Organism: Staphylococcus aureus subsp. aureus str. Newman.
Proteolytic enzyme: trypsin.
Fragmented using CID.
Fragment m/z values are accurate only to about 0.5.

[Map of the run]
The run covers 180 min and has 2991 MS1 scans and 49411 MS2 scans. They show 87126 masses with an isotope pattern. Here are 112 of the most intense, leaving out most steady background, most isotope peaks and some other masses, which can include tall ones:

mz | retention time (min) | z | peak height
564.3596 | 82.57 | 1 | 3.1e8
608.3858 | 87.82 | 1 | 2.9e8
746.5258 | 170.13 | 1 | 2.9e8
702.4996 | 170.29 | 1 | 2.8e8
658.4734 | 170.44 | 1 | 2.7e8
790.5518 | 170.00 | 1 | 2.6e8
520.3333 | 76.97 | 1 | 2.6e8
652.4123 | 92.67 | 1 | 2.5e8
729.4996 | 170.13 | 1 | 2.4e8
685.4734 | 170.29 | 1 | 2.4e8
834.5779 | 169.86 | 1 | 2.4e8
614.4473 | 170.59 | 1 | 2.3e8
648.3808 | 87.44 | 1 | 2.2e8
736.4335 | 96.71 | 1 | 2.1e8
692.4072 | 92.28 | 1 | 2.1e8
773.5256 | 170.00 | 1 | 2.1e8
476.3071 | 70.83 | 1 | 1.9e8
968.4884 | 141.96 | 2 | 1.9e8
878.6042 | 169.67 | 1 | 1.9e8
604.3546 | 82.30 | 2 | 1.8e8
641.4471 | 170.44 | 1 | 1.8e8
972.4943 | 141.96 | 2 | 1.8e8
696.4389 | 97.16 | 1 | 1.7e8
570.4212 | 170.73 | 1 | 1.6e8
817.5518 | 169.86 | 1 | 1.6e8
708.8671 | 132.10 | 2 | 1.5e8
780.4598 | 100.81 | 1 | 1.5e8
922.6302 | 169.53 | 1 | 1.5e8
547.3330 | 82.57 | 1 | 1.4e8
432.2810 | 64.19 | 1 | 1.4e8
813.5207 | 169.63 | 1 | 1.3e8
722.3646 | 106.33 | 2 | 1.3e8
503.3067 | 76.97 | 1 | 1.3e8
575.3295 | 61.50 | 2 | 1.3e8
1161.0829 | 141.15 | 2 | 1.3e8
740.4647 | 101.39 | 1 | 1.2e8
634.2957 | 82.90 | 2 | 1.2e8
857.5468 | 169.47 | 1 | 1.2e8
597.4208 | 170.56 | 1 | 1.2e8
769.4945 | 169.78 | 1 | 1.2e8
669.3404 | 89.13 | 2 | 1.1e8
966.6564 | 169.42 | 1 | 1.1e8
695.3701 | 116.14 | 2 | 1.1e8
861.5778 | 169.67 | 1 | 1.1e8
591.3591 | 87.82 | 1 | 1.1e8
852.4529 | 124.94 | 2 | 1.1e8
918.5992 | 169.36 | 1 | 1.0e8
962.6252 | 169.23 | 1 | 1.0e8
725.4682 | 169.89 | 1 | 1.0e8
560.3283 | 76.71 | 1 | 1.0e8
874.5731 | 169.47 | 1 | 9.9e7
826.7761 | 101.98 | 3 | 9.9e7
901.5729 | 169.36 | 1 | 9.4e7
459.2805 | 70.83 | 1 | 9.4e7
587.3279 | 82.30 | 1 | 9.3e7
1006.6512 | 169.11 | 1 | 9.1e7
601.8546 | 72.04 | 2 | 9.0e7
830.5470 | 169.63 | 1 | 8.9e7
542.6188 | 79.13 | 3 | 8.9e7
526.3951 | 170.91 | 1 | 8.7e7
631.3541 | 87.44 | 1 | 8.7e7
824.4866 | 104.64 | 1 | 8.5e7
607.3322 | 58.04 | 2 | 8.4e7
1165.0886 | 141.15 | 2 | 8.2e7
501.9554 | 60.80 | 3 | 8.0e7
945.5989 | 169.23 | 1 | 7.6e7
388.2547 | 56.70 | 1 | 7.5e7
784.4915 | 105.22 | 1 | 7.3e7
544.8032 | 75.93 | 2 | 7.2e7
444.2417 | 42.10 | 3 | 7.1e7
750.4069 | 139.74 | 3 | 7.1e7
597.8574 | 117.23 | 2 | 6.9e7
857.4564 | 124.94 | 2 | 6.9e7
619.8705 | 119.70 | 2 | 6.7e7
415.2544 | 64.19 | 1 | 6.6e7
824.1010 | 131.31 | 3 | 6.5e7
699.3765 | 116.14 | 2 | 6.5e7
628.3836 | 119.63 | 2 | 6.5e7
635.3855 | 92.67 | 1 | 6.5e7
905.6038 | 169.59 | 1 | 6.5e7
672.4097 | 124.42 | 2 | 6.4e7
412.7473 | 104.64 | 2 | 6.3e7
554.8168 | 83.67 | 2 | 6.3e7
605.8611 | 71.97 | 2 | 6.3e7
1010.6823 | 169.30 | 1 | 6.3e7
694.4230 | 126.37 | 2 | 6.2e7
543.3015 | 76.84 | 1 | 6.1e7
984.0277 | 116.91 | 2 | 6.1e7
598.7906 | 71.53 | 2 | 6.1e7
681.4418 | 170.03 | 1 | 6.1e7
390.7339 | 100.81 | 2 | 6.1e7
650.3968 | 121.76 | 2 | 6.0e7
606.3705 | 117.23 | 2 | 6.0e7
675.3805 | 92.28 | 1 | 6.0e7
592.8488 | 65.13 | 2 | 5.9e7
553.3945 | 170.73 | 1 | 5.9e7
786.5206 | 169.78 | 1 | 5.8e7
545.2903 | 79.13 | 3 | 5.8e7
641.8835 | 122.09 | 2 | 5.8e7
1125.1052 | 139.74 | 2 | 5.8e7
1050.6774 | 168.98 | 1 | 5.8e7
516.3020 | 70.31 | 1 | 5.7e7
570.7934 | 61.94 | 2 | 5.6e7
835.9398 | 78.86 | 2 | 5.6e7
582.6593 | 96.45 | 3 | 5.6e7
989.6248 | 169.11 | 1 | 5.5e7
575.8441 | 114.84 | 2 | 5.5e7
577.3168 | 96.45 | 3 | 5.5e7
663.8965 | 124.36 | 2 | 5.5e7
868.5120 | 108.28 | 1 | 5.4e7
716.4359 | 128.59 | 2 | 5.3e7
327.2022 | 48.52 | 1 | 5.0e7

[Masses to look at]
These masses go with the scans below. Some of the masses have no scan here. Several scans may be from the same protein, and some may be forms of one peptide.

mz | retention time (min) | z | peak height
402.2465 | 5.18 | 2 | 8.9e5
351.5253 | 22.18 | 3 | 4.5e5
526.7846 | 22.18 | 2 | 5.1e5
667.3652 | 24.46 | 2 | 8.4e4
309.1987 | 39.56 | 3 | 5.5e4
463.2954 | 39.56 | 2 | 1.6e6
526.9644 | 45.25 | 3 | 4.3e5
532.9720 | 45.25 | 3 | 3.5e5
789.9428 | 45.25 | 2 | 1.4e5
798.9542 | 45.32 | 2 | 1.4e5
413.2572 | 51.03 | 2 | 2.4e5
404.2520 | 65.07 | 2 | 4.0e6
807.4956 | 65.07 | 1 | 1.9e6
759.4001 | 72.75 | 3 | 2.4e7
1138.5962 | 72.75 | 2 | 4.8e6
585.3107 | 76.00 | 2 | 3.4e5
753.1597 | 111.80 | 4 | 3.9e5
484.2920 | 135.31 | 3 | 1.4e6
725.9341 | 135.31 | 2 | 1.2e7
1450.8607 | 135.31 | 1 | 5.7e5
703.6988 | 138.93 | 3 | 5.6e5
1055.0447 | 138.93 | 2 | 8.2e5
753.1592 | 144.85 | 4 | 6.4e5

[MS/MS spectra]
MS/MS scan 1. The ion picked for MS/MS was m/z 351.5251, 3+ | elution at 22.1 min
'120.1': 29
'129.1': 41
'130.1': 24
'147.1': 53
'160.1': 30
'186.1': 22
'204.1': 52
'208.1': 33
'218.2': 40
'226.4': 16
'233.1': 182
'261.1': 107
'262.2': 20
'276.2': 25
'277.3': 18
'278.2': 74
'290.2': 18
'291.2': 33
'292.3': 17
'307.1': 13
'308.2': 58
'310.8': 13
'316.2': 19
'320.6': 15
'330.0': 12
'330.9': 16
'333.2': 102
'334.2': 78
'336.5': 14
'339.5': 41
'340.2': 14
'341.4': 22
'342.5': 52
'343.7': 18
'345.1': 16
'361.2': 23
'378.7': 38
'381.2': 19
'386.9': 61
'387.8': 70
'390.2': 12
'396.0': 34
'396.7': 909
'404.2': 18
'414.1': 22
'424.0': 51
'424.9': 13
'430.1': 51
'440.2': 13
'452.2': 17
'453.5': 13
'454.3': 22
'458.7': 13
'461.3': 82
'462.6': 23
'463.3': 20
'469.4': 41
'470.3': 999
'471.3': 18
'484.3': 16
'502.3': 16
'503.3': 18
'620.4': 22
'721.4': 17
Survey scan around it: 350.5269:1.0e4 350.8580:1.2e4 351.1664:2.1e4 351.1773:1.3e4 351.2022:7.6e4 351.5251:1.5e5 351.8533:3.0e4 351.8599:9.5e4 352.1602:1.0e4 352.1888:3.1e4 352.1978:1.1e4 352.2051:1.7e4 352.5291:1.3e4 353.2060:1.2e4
Ions assigned:
- y8²⁺, 470.3
- y7²⁺, 396.7
- a2, 233.1
- b2, 261.1
- y8-H2O²⁺, 461.3
- y1, 147.1
- y1-H2O, 129.1
- immonium F, 120.1
- y2, 276.2
- y6²⁺, 361.2
- y5, 620.4
Best match: IFATTDKEK
Chance of being right: 90%
Protein: Glucose-6-phosphate isomerase (pgi, A6QFH3)

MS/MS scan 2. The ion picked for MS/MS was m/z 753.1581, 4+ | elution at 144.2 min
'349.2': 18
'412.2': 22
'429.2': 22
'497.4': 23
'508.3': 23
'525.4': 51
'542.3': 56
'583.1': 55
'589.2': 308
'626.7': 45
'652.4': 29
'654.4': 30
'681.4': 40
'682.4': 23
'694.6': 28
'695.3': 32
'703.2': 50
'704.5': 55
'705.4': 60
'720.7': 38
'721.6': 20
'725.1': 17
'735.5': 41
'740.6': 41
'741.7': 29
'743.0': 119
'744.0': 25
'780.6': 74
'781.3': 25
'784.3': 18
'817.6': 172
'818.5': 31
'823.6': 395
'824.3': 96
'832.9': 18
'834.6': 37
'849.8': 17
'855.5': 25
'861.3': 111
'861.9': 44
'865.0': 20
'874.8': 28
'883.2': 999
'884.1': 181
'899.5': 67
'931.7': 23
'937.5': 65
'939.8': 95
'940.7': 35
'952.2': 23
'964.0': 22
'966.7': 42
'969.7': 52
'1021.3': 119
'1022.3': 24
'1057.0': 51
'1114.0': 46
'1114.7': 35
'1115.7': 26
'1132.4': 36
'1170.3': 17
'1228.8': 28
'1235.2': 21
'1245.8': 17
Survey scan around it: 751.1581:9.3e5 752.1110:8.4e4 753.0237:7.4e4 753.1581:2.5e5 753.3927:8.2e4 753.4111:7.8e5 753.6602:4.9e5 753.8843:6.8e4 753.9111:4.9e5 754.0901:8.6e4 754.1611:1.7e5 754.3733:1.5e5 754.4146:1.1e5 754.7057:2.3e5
Ions assigned:
- y16²⁺, 883.2
- y22³⁺, 823.6
- y16³⁺, 589.2
- y22-H2O³⁺, 817.6
- y18²⁺, 1021.3
- y20³⁺, 743.0
- y23³⁺, 861.3
- y17²⁺, 939.8
- b5, 542.3
- y15²⁺, 834.6
- b6-NH3, 654.4
- b4, 429.2
- b4-NH3, 412.2
- b7, 784.3
Best match: LSNNIEINAYIPGIGHNLQEHSVVLVR(+10.01)
Chance of being right: 99%
Protein: Small ribosomal subunit protein uS12 (rpsL, A6QEJ7)

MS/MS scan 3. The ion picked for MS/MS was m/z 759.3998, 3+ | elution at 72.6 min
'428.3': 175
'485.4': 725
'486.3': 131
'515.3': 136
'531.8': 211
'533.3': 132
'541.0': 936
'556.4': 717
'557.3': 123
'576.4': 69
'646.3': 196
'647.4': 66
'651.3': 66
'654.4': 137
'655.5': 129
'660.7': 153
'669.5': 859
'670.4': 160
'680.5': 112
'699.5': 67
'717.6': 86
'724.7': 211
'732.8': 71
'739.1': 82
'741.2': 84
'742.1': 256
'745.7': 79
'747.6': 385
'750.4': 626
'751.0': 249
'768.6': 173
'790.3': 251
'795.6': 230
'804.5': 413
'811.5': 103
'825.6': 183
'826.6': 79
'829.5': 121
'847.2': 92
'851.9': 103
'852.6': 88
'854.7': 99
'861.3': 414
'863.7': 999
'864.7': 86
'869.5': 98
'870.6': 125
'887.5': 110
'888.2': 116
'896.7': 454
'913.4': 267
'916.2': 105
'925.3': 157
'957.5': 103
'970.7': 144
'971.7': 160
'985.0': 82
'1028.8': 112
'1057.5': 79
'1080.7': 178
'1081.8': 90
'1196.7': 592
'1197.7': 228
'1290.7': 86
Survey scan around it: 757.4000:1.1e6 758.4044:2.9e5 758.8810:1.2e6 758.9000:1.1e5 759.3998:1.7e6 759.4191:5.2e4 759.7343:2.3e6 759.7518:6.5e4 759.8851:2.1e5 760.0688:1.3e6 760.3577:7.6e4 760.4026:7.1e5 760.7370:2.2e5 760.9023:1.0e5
Ions assigned:
- y18²⁺, 863.7
- y12²⁺, 541.0
- y7, 669.5
- y5, 485.4
- y6, 556.4
- b12, 1196.7
- b19²⁺, 896.7
- b18²⁺, 861.3
- b17²⁺, 804.5
- y19²⁺, 913.4
- y17²⁺, 790.3
- b17-H2O²⁺, 795.6
- b12 M+1, 1197.7
- y16²⁺, 724.7
- y9, 825.6
- y12, 1080.7
- y4, 428.3
- y8, 768.6
- y7 M+1, 670.4
- b20²⁺, 925.3
- y15²⁺, 660.7
- b6-H2O, 533.3
- y5 M+1, 486.3
- y6 M+1, 557.3
- b8, 829.5
- y22²⁺, 1028.8
- b19-H2O²⁺, 887.5
- b20-H2O²⁺, 916.2
- b9, 957.5
- b8-H2O, 811.5
- y12 M+1, 1081.8
- b15-H2O²⁺, 717.6
- y21²⁺, 985.0
- y23²⁺, 1057.5
- y9 M+1, 826.6
- y13²⁺, 576.4
Best match: YGSGSVFMKPAAPGTGVIAGGPVR
Chance of being right: 99%
Protein: Small ribosomal subunit protein uS5 (rpsE, P66578)

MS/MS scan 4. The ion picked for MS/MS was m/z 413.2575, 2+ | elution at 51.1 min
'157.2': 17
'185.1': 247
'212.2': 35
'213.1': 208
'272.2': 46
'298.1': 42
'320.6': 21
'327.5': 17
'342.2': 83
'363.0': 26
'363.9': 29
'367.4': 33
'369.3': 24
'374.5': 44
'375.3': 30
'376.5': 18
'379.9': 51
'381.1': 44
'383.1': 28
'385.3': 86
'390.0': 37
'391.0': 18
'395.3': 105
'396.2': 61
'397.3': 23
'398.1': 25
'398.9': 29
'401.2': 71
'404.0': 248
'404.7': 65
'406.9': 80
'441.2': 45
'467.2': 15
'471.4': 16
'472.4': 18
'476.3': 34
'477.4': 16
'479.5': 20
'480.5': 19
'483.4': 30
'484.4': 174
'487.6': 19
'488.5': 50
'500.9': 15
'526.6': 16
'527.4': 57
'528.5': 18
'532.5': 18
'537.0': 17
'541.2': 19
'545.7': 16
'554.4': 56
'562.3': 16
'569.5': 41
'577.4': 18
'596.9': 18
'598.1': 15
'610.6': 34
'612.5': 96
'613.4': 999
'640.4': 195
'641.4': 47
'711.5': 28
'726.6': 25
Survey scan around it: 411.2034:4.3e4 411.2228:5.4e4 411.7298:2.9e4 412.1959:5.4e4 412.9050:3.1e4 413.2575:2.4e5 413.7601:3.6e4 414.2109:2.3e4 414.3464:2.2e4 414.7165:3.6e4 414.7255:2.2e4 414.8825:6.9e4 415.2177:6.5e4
Ions assigned:
- y5, 613.4
- y1, 185.1
- b2, 213.1
- y4, 484.4
- y3, 385.3
- b3, 342.2
- b5, 554.4
- b6, 641.4
- y2, 272.2
- b4, 441.2
- y6, 726.6
Best match: VIEVLSR(+10.01)
Chance of being right: 99%
Protein: ATP-dependent Clp protease ATP-binding subunit ClpC (clpC, Q99W78)

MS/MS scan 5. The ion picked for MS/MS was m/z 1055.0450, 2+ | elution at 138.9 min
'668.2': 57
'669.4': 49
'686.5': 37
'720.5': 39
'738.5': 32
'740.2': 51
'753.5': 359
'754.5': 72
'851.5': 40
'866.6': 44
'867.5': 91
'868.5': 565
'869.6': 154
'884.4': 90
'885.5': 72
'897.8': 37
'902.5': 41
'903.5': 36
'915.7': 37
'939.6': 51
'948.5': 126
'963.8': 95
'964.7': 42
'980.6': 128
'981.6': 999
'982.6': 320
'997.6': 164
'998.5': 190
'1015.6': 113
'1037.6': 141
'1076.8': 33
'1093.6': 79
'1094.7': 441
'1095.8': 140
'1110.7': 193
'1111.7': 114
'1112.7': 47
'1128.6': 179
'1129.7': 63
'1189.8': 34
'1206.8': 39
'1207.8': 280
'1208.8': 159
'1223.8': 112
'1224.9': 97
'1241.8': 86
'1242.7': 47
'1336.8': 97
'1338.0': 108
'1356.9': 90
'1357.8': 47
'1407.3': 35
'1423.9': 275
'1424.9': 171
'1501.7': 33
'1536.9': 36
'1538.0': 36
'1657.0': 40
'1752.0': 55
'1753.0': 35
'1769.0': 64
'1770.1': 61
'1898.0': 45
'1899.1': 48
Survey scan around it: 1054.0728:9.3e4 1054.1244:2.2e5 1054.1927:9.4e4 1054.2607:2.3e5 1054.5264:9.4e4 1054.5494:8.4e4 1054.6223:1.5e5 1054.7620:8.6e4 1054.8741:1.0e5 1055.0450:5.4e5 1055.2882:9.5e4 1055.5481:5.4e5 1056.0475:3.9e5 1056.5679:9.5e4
Ions assigned:
- y9, 981.6
- y8, 868.5
- y10, 1094.7
- y7, 753.5
- y9 M+1, 982.6
- y11, 1207.8
- y13, 1423.9
- b10-H2O, 1110.7
- b9-NH3, 998.5
- b10, 1128.6
- y13 M+1, 1424.9
- b9-H2O, 997.6
- y11 M+1, 1208.8
- y8 M+1, 869.6
- y10 M+1, 1095.8
- y17²⁺, 948.5
- b10-H2O M+1, 1111.7
- b9, 1015.6
- b11-H2O, 1223.8
- b11-H2O M+1, 1224.9
- y12, 1336.8
- b8-H2O, 884.4
- b12, 1356.9
- b11, 1241.8
- y7 M+1, 754.5
- b16, 1769.0
- b10 M+1, 1129.7
- b16 M+1, 1770.1
- b16-NH3, 1752.0
- b17 M+1, 1899.1
- b12 M+1, 1357.8
- b11 M+1, 1242.7
- b17, 1898.0
- b8, 902.5
- y8-NH3, 851.5
- b6, 686.5
- y14, 1536.9
- y14 M+1, 1538.0
- b16-NH3 M+1, 1753.0
- y11-H2O, 1189.8
- y10-H2O, 1076.8
Best match: TIEDNLSELILDGNQIEGK(+8.01)
Chance of being right: 99%
Protein: ATP-dependent Clp protease ATP-binding subunit ClpC (clpC, Q99W78)

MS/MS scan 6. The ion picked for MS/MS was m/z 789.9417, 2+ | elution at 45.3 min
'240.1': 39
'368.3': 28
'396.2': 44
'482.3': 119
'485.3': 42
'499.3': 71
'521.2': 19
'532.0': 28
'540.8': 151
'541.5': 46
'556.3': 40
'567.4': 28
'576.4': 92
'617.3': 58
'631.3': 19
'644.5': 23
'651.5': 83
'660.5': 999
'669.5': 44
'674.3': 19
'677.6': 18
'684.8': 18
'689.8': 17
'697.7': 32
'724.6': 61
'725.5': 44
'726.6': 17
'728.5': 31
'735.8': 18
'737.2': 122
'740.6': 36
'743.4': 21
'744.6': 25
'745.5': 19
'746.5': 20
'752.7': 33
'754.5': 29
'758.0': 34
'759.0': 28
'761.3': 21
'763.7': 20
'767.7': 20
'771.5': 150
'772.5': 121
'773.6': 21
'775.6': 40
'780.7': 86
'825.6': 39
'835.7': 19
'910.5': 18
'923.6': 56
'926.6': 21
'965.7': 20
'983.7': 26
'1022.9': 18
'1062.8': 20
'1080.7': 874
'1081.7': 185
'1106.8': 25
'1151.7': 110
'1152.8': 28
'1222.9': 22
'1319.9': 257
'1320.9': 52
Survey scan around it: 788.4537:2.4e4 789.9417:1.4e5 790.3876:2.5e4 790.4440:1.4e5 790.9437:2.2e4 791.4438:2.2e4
Against scan 3, this peptide measures about 697.31 Da lighter. Recurring here: scan 3's y5, y6, y7, y9, y12, y12²⁺, y15²⁺ and y16²⁺. Shifted by that mass: that scan's b12 to 499.3 (b5 here).
Ions assigned:
- y15²⁺, 660.5
- y12, 1080.7
- y15, 1319.9
- y12 M+1, 1081.7
- y12²⁺, 540.8
- b5-NH3, 482.3
- y13 or b13, 1151.7
- y13²⁺ or b13²⁺, 576.4
- precursor-H2O²⁺, 780.7
- y7-H2O, 651.5
- b5, 499.3
- y16²⁺, 724.6
- y15 M+1, 1320.9
- y7, 669.5
- y5, 485.3
- y6, 556.3
- y9, 825.6
- b8, 754.5
- y11, 983.7
- y14, 1222.9
- y10, 926.6
- y12-H2O, 1062.8
- b10, 910.5
Best match: MKPAAPGTGVIAGGPVR
Chance of being right: 99%
Protein: Small ribosomal subunit protein uS5 (rpsE, P66578)

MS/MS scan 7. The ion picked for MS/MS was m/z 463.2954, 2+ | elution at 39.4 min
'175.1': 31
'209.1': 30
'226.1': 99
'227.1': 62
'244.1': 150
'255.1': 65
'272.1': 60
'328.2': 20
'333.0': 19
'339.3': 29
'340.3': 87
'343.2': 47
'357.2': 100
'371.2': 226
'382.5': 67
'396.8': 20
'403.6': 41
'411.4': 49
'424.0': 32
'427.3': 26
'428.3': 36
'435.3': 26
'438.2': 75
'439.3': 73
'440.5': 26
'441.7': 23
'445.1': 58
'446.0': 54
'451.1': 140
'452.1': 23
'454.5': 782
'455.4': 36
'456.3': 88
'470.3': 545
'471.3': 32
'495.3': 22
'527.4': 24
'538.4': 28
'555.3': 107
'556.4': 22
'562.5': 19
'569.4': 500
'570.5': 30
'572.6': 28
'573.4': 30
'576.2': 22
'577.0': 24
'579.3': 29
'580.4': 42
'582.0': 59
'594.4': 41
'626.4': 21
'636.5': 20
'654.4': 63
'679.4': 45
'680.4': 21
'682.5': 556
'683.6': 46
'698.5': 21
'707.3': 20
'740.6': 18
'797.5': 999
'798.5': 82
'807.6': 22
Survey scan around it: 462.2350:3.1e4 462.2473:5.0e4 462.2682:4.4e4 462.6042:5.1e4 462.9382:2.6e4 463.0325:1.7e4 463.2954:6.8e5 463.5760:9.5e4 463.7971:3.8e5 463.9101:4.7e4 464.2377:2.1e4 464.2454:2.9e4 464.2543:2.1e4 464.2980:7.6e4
Ions assigned:
- y7, 797.5
- precursor-H2O²⁺, 454.5
- y6, 682.5
- y4, 470.3
- y5, 569.4
- y3, 371.2
- b2, 244.1
- b5, 555.3
- b3, 357.2
- b2-H2O, 226.1
- b4, 456.3
- b3-NH3, 340.3
- y7 M+1, 798.5
- b4-H2O, 438.2
- y2-NH3, 255.1
- b6, 654.4
- y2, 272.1
- y6 M+1, 683.6
- a4, 428.3
- y4 M+1, 471.3
- y1, 175.1
- y5 M+1, 570.5
- b3-H2O, 339.3
- b5-NH3, 538.4
- b5 M+1, 556.4
- a6, 626.4
- b6-H2O, 636.5
Best match: KDLVVVPR
Chance of being right: 99%
Protein: Small ribosomal subunit protein uS5 (rpsE, P66578)

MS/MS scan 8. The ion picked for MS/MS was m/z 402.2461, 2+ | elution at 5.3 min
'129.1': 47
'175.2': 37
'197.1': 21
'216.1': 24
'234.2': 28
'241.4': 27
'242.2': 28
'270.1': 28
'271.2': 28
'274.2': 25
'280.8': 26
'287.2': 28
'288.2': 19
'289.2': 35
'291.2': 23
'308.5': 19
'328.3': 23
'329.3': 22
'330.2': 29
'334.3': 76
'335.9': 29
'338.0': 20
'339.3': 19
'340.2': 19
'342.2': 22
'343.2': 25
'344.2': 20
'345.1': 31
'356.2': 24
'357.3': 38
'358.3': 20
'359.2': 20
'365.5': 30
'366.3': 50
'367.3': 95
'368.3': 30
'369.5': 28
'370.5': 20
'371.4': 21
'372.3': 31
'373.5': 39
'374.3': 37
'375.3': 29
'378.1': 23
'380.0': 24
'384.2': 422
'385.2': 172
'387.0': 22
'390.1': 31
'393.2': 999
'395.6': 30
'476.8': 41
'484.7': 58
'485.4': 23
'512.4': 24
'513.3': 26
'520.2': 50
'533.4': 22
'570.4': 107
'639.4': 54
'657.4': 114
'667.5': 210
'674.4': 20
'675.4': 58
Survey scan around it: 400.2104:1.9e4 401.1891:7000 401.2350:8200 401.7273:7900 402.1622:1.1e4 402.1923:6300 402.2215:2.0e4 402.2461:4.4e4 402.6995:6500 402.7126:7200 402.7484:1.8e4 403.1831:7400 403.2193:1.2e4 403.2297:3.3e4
Ions assigned:
- precursor-H2O²⁺, 393.2
- y6, 667.5
- y5, 570.4
- b3-H2O, 330.2
- b2, 234.2
- b2-H2O, 216.1
Best match: K(+8.01)PNSALR(+10.01)
Chance of being right: 75%
Protein: Small ribosomal subunit protein uS12 (rpsL, A6QEJ7), if the peptide is right

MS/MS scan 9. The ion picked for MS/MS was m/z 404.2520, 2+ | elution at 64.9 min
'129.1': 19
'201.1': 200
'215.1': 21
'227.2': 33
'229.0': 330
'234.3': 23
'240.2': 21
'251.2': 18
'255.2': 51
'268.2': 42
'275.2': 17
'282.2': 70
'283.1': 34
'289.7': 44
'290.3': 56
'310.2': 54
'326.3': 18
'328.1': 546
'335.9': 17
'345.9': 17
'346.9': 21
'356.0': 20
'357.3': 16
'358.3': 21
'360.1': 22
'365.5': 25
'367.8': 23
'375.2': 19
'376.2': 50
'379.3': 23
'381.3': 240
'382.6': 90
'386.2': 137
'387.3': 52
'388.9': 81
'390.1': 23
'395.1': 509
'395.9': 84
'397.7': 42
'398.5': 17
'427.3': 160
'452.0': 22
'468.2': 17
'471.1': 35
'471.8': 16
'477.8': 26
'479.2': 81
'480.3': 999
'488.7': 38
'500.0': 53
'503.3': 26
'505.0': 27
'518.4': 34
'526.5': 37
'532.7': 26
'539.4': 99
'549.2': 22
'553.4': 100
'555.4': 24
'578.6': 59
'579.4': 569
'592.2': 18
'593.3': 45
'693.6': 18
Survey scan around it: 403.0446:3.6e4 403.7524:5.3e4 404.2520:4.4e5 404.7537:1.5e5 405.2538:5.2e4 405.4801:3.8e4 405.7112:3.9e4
Ions assigned:
- y4, 480.3
- y5, 579.4
- b3, 328.1
- precursor-H2O²⁺, 395.1
- b2, 229.0
- y3, 381.3
- a2, 201.1
- b4, 427.3
- y2, 282.2
- b3-H2O, 310.2
- b5, 526.5
Best match: DLVVVPR(+10.01)
Chance of being right: 98%
Protein: Small ribosomal subunit protein uS5 (rpsE, P66578)

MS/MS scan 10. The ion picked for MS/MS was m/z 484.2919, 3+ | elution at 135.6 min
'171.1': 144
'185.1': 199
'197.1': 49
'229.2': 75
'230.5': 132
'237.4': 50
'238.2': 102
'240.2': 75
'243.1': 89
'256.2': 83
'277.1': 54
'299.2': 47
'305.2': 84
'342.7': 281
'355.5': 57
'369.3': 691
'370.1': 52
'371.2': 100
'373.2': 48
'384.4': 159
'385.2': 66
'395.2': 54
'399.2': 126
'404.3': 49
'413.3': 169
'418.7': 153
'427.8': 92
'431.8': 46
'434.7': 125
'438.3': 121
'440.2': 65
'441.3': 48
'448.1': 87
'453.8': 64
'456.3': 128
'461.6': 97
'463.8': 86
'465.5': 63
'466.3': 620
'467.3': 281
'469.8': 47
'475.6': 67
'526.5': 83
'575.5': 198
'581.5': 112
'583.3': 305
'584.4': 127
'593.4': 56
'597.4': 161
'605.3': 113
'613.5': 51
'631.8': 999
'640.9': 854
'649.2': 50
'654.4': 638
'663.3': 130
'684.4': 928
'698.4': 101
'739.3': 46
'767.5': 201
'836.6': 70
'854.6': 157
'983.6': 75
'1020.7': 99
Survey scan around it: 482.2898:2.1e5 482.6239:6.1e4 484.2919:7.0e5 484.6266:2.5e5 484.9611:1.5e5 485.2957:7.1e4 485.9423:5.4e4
Ions assigned:
- y6, 684.4
- y12²⁺, 640.9
- b7, 654.4
- y5, 583.3
- b8, 767.5
- y11-H2O²⁺, 575.5
- b4, 413.3
- b6, 597.4
- b8²⁺, 384.4
- y8, 854.6
- b2, 171.1
- y7²⁺, 399.2
- b9²⁺, 434.7
- b12²⁺, 605.3
- y8²⁺, 427.8
- y9²⁺, 463.8
- a3, 256.2
- b5, 526.5
- b10, 983.6
- y8-H2O, 836.6
- b4-H2O, 395.2
- b13²⁺, 649.2
Best match: AVLELAGITDILSK(+8.01)
Chance of being right: 99%
Protein: Small ribosomal subunit protein uS5 (rpsE, P66578)

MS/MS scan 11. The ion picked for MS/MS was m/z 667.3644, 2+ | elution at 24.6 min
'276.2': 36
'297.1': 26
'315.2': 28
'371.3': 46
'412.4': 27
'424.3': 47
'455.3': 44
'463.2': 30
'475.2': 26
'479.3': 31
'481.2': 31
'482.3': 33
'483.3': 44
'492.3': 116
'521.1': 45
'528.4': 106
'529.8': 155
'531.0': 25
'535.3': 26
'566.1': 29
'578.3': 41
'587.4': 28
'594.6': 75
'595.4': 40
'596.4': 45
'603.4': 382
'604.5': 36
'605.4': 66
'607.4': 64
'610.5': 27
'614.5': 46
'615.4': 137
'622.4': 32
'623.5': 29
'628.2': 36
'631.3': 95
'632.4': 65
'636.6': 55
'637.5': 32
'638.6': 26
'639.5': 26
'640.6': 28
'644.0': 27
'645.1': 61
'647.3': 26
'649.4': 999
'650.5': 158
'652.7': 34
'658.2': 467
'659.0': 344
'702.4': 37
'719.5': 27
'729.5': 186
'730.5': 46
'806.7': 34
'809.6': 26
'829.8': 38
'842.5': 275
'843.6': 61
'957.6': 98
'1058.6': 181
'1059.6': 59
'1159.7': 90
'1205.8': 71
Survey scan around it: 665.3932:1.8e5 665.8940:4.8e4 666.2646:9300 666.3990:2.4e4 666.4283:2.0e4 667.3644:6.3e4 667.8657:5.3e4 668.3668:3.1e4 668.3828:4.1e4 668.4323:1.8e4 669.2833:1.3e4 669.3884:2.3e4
Ions assigned:
- precursor-H2O²⁺, 658.2
- y10²⁺, 603.4
- y7, 842.5
- y6, 729.5
- y9, 1058.6
- y9²⁺, 529.8
- y5, 615.4
- b4, 492.3
- y4, 528.4
- y8, 957.6
- b10, 1159.7
- y10, 1205.8
- b5, 605.4
- y7 M+1, 843.6
- y9 M+1, 1059.6
- y6 M+1, 730.5
- b6-NH3, 702.4
- b2, 276.2
- y8²⁺, 479.3
- b5-H2O, 587.4
- b6, 719.5
- b4-NH3, 475.2
Best match: KFTDLNSPQKR
Chance of being right: 99%
Protein: Small ribosomal subunit protein uS12 (rpsL, A6QEJ7)

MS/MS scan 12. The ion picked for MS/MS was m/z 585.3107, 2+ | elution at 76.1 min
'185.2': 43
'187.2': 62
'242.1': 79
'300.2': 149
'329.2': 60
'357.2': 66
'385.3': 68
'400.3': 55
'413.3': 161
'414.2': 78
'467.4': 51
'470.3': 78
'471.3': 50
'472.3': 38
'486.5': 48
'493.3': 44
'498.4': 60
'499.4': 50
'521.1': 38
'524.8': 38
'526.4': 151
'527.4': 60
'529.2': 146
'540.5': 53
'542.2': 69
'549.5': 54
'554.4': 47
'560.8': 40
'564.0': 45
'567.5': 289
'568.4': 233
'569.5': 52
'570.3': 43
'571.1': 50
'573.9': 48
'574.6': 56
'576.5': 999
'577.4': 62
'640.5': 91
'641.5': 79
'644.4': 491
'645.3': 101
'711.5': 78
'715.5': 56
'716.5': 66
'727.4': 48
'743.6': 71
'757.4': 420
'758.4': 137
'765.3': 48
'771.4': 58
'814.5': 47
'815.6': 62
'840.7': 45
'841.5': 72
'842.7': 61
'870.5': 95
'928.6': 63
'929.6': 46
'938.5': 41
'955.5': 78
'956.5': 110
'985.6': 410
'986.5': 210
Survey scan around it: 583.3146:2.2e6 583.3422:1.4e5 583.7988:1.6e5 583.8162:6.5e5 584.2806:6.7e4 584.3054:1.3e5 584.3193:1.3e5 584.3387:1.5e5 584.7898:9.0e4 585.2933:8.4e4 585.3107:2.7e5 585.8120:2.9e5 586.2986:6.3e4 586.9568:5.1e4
Ions assigned:
- precursor-H2O²⁺, 576.5
- y6, 644.4
- y7, 757.4
- y9, 985.6
- y9 M+1, 986.5
- b4, 413.3
- b5, 526.4
- b3, 300.2
- y5, 529.2
- y7 M+1, 758.4
- y6 M+1, 645.3
- y8, 870.5
- y2, 242.1
- b8, 841.5
- a4, 385.3
- b9, 928.6
- a5, 498.4
- b5 M+1, 527.4
- y3, 329.2
- y4, 400.3
- b9 M+1, 929.6
- y9²⁺, 493.3
- b2, 185.2
Best match: AIDLIDEASSK(+8.01)
Chance of being right: 99%
Protein: ATP-dependent Clp protease ATP-binding subunit ClpC (clpC, Q99W78)

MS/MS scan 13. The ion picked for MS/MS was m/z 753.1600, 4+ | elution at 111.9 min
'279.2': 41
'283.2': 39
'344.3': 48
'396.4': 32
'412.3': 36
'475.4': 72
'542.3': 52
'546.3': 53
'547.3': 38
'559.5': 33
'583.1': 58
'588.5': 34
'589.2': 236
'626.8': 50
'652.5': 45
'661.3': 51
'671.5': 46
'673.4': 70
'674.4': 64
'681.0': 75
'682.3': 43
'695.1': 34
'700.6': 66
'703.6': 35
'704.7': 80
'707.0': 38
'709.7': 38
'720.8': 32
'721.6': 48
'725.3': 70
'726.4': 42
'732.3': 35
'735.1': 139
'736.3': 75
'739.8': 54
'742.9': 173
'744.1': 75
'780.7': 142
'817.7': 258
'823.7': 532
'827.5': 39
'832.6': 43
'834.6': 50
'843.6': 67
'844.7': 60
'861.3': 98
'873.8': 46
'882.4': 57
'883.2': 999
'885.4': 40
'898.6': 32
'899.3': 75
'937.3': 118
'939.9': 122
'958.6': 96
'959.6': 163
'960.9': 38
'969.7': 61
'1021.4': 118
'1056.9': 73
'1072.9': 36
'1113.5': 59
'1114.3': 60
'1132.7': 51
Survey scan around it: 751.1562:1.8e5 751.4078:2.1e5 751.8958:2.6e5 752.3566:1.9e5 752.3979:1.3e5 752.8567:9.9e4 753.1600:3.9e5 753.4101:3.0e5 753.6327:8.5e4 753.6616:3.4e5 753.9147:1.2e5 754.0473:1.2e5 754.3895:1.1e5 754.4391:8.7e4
Same precursor as scan 2, but 32 min earlier. Recurring here: scan 2's y15²⁺, y16²⁺, y16³⁺, y17²⁺, y18²⁺, y20³⁺, y22³⁺ and y23³⁺.
Ions assigned:
- y16²⁺, 883.2
- y22³⁺, 823.7
- y16³⁺, 589.2
- y20³⁺, 742.9
- y21³⁺, 780.7
- y17²⁺, 939.9
- y25³⁺, 937.3
- y18²⁺, 1021.4
- y23³⁺, 861.3
- b18-H2O²⁺, 958.6
- b5, 542.3
- b10, 1132.7
- y15²⁺, 834.6
- y6, 682.3
Best match: LSNNIEINAYIPGIGHNLQEHSVVLVR(+10.01)
Chance of being right: 99%
Protein: Small ribosomal subunit protein uS12 (rpsL, A6QEJ7)

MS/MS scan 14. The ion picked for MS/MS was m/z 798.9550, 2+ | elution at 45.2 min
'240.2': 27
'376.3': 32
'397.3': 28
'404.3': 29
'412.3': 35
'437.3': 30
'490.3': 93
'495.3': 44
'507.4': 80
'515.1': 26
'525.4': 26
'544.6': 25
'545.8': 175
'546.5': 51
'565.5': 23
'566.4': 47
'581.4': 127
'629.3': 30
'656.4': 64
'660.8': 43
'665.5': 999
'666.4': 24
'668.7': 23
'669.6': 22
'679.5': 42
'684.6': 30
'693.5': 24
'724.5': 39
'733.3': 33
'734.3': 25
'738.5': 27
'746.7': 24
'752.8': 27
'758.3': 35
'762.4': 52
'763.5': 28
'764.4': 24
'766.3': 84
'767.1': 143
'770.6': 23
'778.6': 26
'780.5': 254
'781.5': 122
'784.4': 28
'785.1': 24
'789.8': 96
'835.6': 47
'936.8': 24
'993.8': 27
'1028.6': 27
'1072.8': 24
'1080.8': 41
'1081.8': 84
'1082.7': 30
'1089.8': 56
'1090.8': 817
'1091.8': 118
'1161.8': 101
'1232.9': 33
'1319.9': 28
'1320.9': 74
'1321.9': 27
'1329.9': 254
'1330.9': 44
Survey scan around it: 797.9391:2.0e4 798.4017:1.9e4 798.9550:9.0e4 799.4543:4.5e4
Ions assigned:
- y15²⁺, 665.5
- y12, 1090.8
- y15, 1329.9
- y12²⁺, 545.8
- y13²⁺, 581.4
- y12 M+1, 1091.8
- y13, 1161.8
- precursor-H2O²⁺, 789.8
- b5-NH3, 490.3
- b5, 507.4
- b8, 762.4
- y6, 566.4
- y9, 835.6
- y5, 495.3
- y15 M+1, 1330.9
- y7, 679.5
- y14, 1232.9
- b8 M+1, 763.5
- a2, 240.2
- y11, 993.8
- y8, 778.6
- y10, 936.8
Best match: MK(+8.01)PAAPGTGVIAGGPVR(+10.01)
Chance of being right: 99%
Protein: Small ribosomal subunit protein uS5 (rpsE, P66578)

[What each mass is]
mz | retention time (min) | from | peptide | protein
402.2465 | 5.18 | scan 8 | K(+8.01)PNSALR(+10.01) (uncertain) | rpsL, if the peptide is right
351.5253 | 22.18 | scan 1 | IFATTDKEK | pgi
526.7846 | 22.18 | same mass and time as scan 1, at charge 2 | IFATTDKEK | pgi
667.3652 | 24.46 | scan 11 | KFTDLNSPQKR | rpsL
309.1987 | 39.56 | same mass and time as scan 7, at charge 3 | KDLVVVPR | rpsE
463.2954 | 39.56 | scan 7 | KDLVVVPR | rpsE
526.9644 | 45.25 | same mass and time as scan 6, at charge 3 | MKPAAPGTGVIAGGPVR | rpsE
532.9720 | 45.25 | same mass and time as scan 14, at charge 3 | MK(+8.01)PAAPGTGVIAGGPVR(+10.01) | rpsE
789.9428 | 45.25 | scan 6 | MKPAAPGTGVIAGGPVR | rpsE
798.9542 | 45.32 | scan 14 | MK(+8.01)PAAPGTGVIAGGPVR(+10.01) | rpsE
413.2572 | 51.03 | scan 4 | VIEVLSR(+10.01) | clpC
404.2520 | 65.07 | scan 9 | DLVVVPR(+10.01) | rpsE
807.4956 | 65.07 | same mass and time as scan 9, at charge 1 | DLVVVPR(+10.01) | rpsE
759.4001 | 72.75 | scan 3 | YGSGSVFMKPAAPGTGVIAGGPVR | rpsE
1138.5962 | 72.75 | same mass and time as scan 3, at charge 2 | YGSGSVFMKPAAPGTGVIAGGPVR | rpsE
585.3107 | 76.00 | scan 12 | AIDLIDEASSK(+8.01) | clpC
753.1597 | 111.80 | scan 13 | LSNNIEINAYIPGIGHNLQEHSVVLVR(+10.01) | rpsL
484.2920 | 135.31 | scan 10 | AVLELAGITDILSK(+8.01) | rpsE
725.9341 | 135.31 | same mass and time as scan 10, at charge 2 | AVLELAGITDILSK(+8.01) | rpsE
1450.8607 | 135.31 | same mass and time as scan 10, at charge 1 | AVLELAGITDILSK(+8.01) | rpsE
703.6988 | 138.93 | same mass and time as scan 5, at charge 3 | TIEDNLSELILDGNQIEGK(+8.01) | clpC
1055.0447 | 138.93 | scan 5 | TIEDNLSELILDGNQIEGK(+8.01) | clpC
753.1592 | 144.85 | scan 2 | LSNNIEINAYIPGIGHNLQEHSVVLVR(+10.01) | rpsL

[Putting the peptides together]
- Scans 2, 11 and 13: 2 peptides of Small ribosomal subunit protein uS12 (rpsL, A6QEJ7). These scans cover residues 34-44 and 70-96 of its 137 residues. Scan 8 may belong here too.
- Scans 3, 6, 7, 9, 10 and 14: 5 peptides of Small ribosomal subunit protein uS5 (rpsE, P66578). These scans cover residues 69-76 and 89-126 of its 166 residues.
- Scans 4, 5 and 12: 3 peptides of ATP-dependent Clp protease ATP-binding subunit ClpC (clpC, Q99W78). These scans cover residues 192-198, 391-401 and 772-790 of its 818 residues.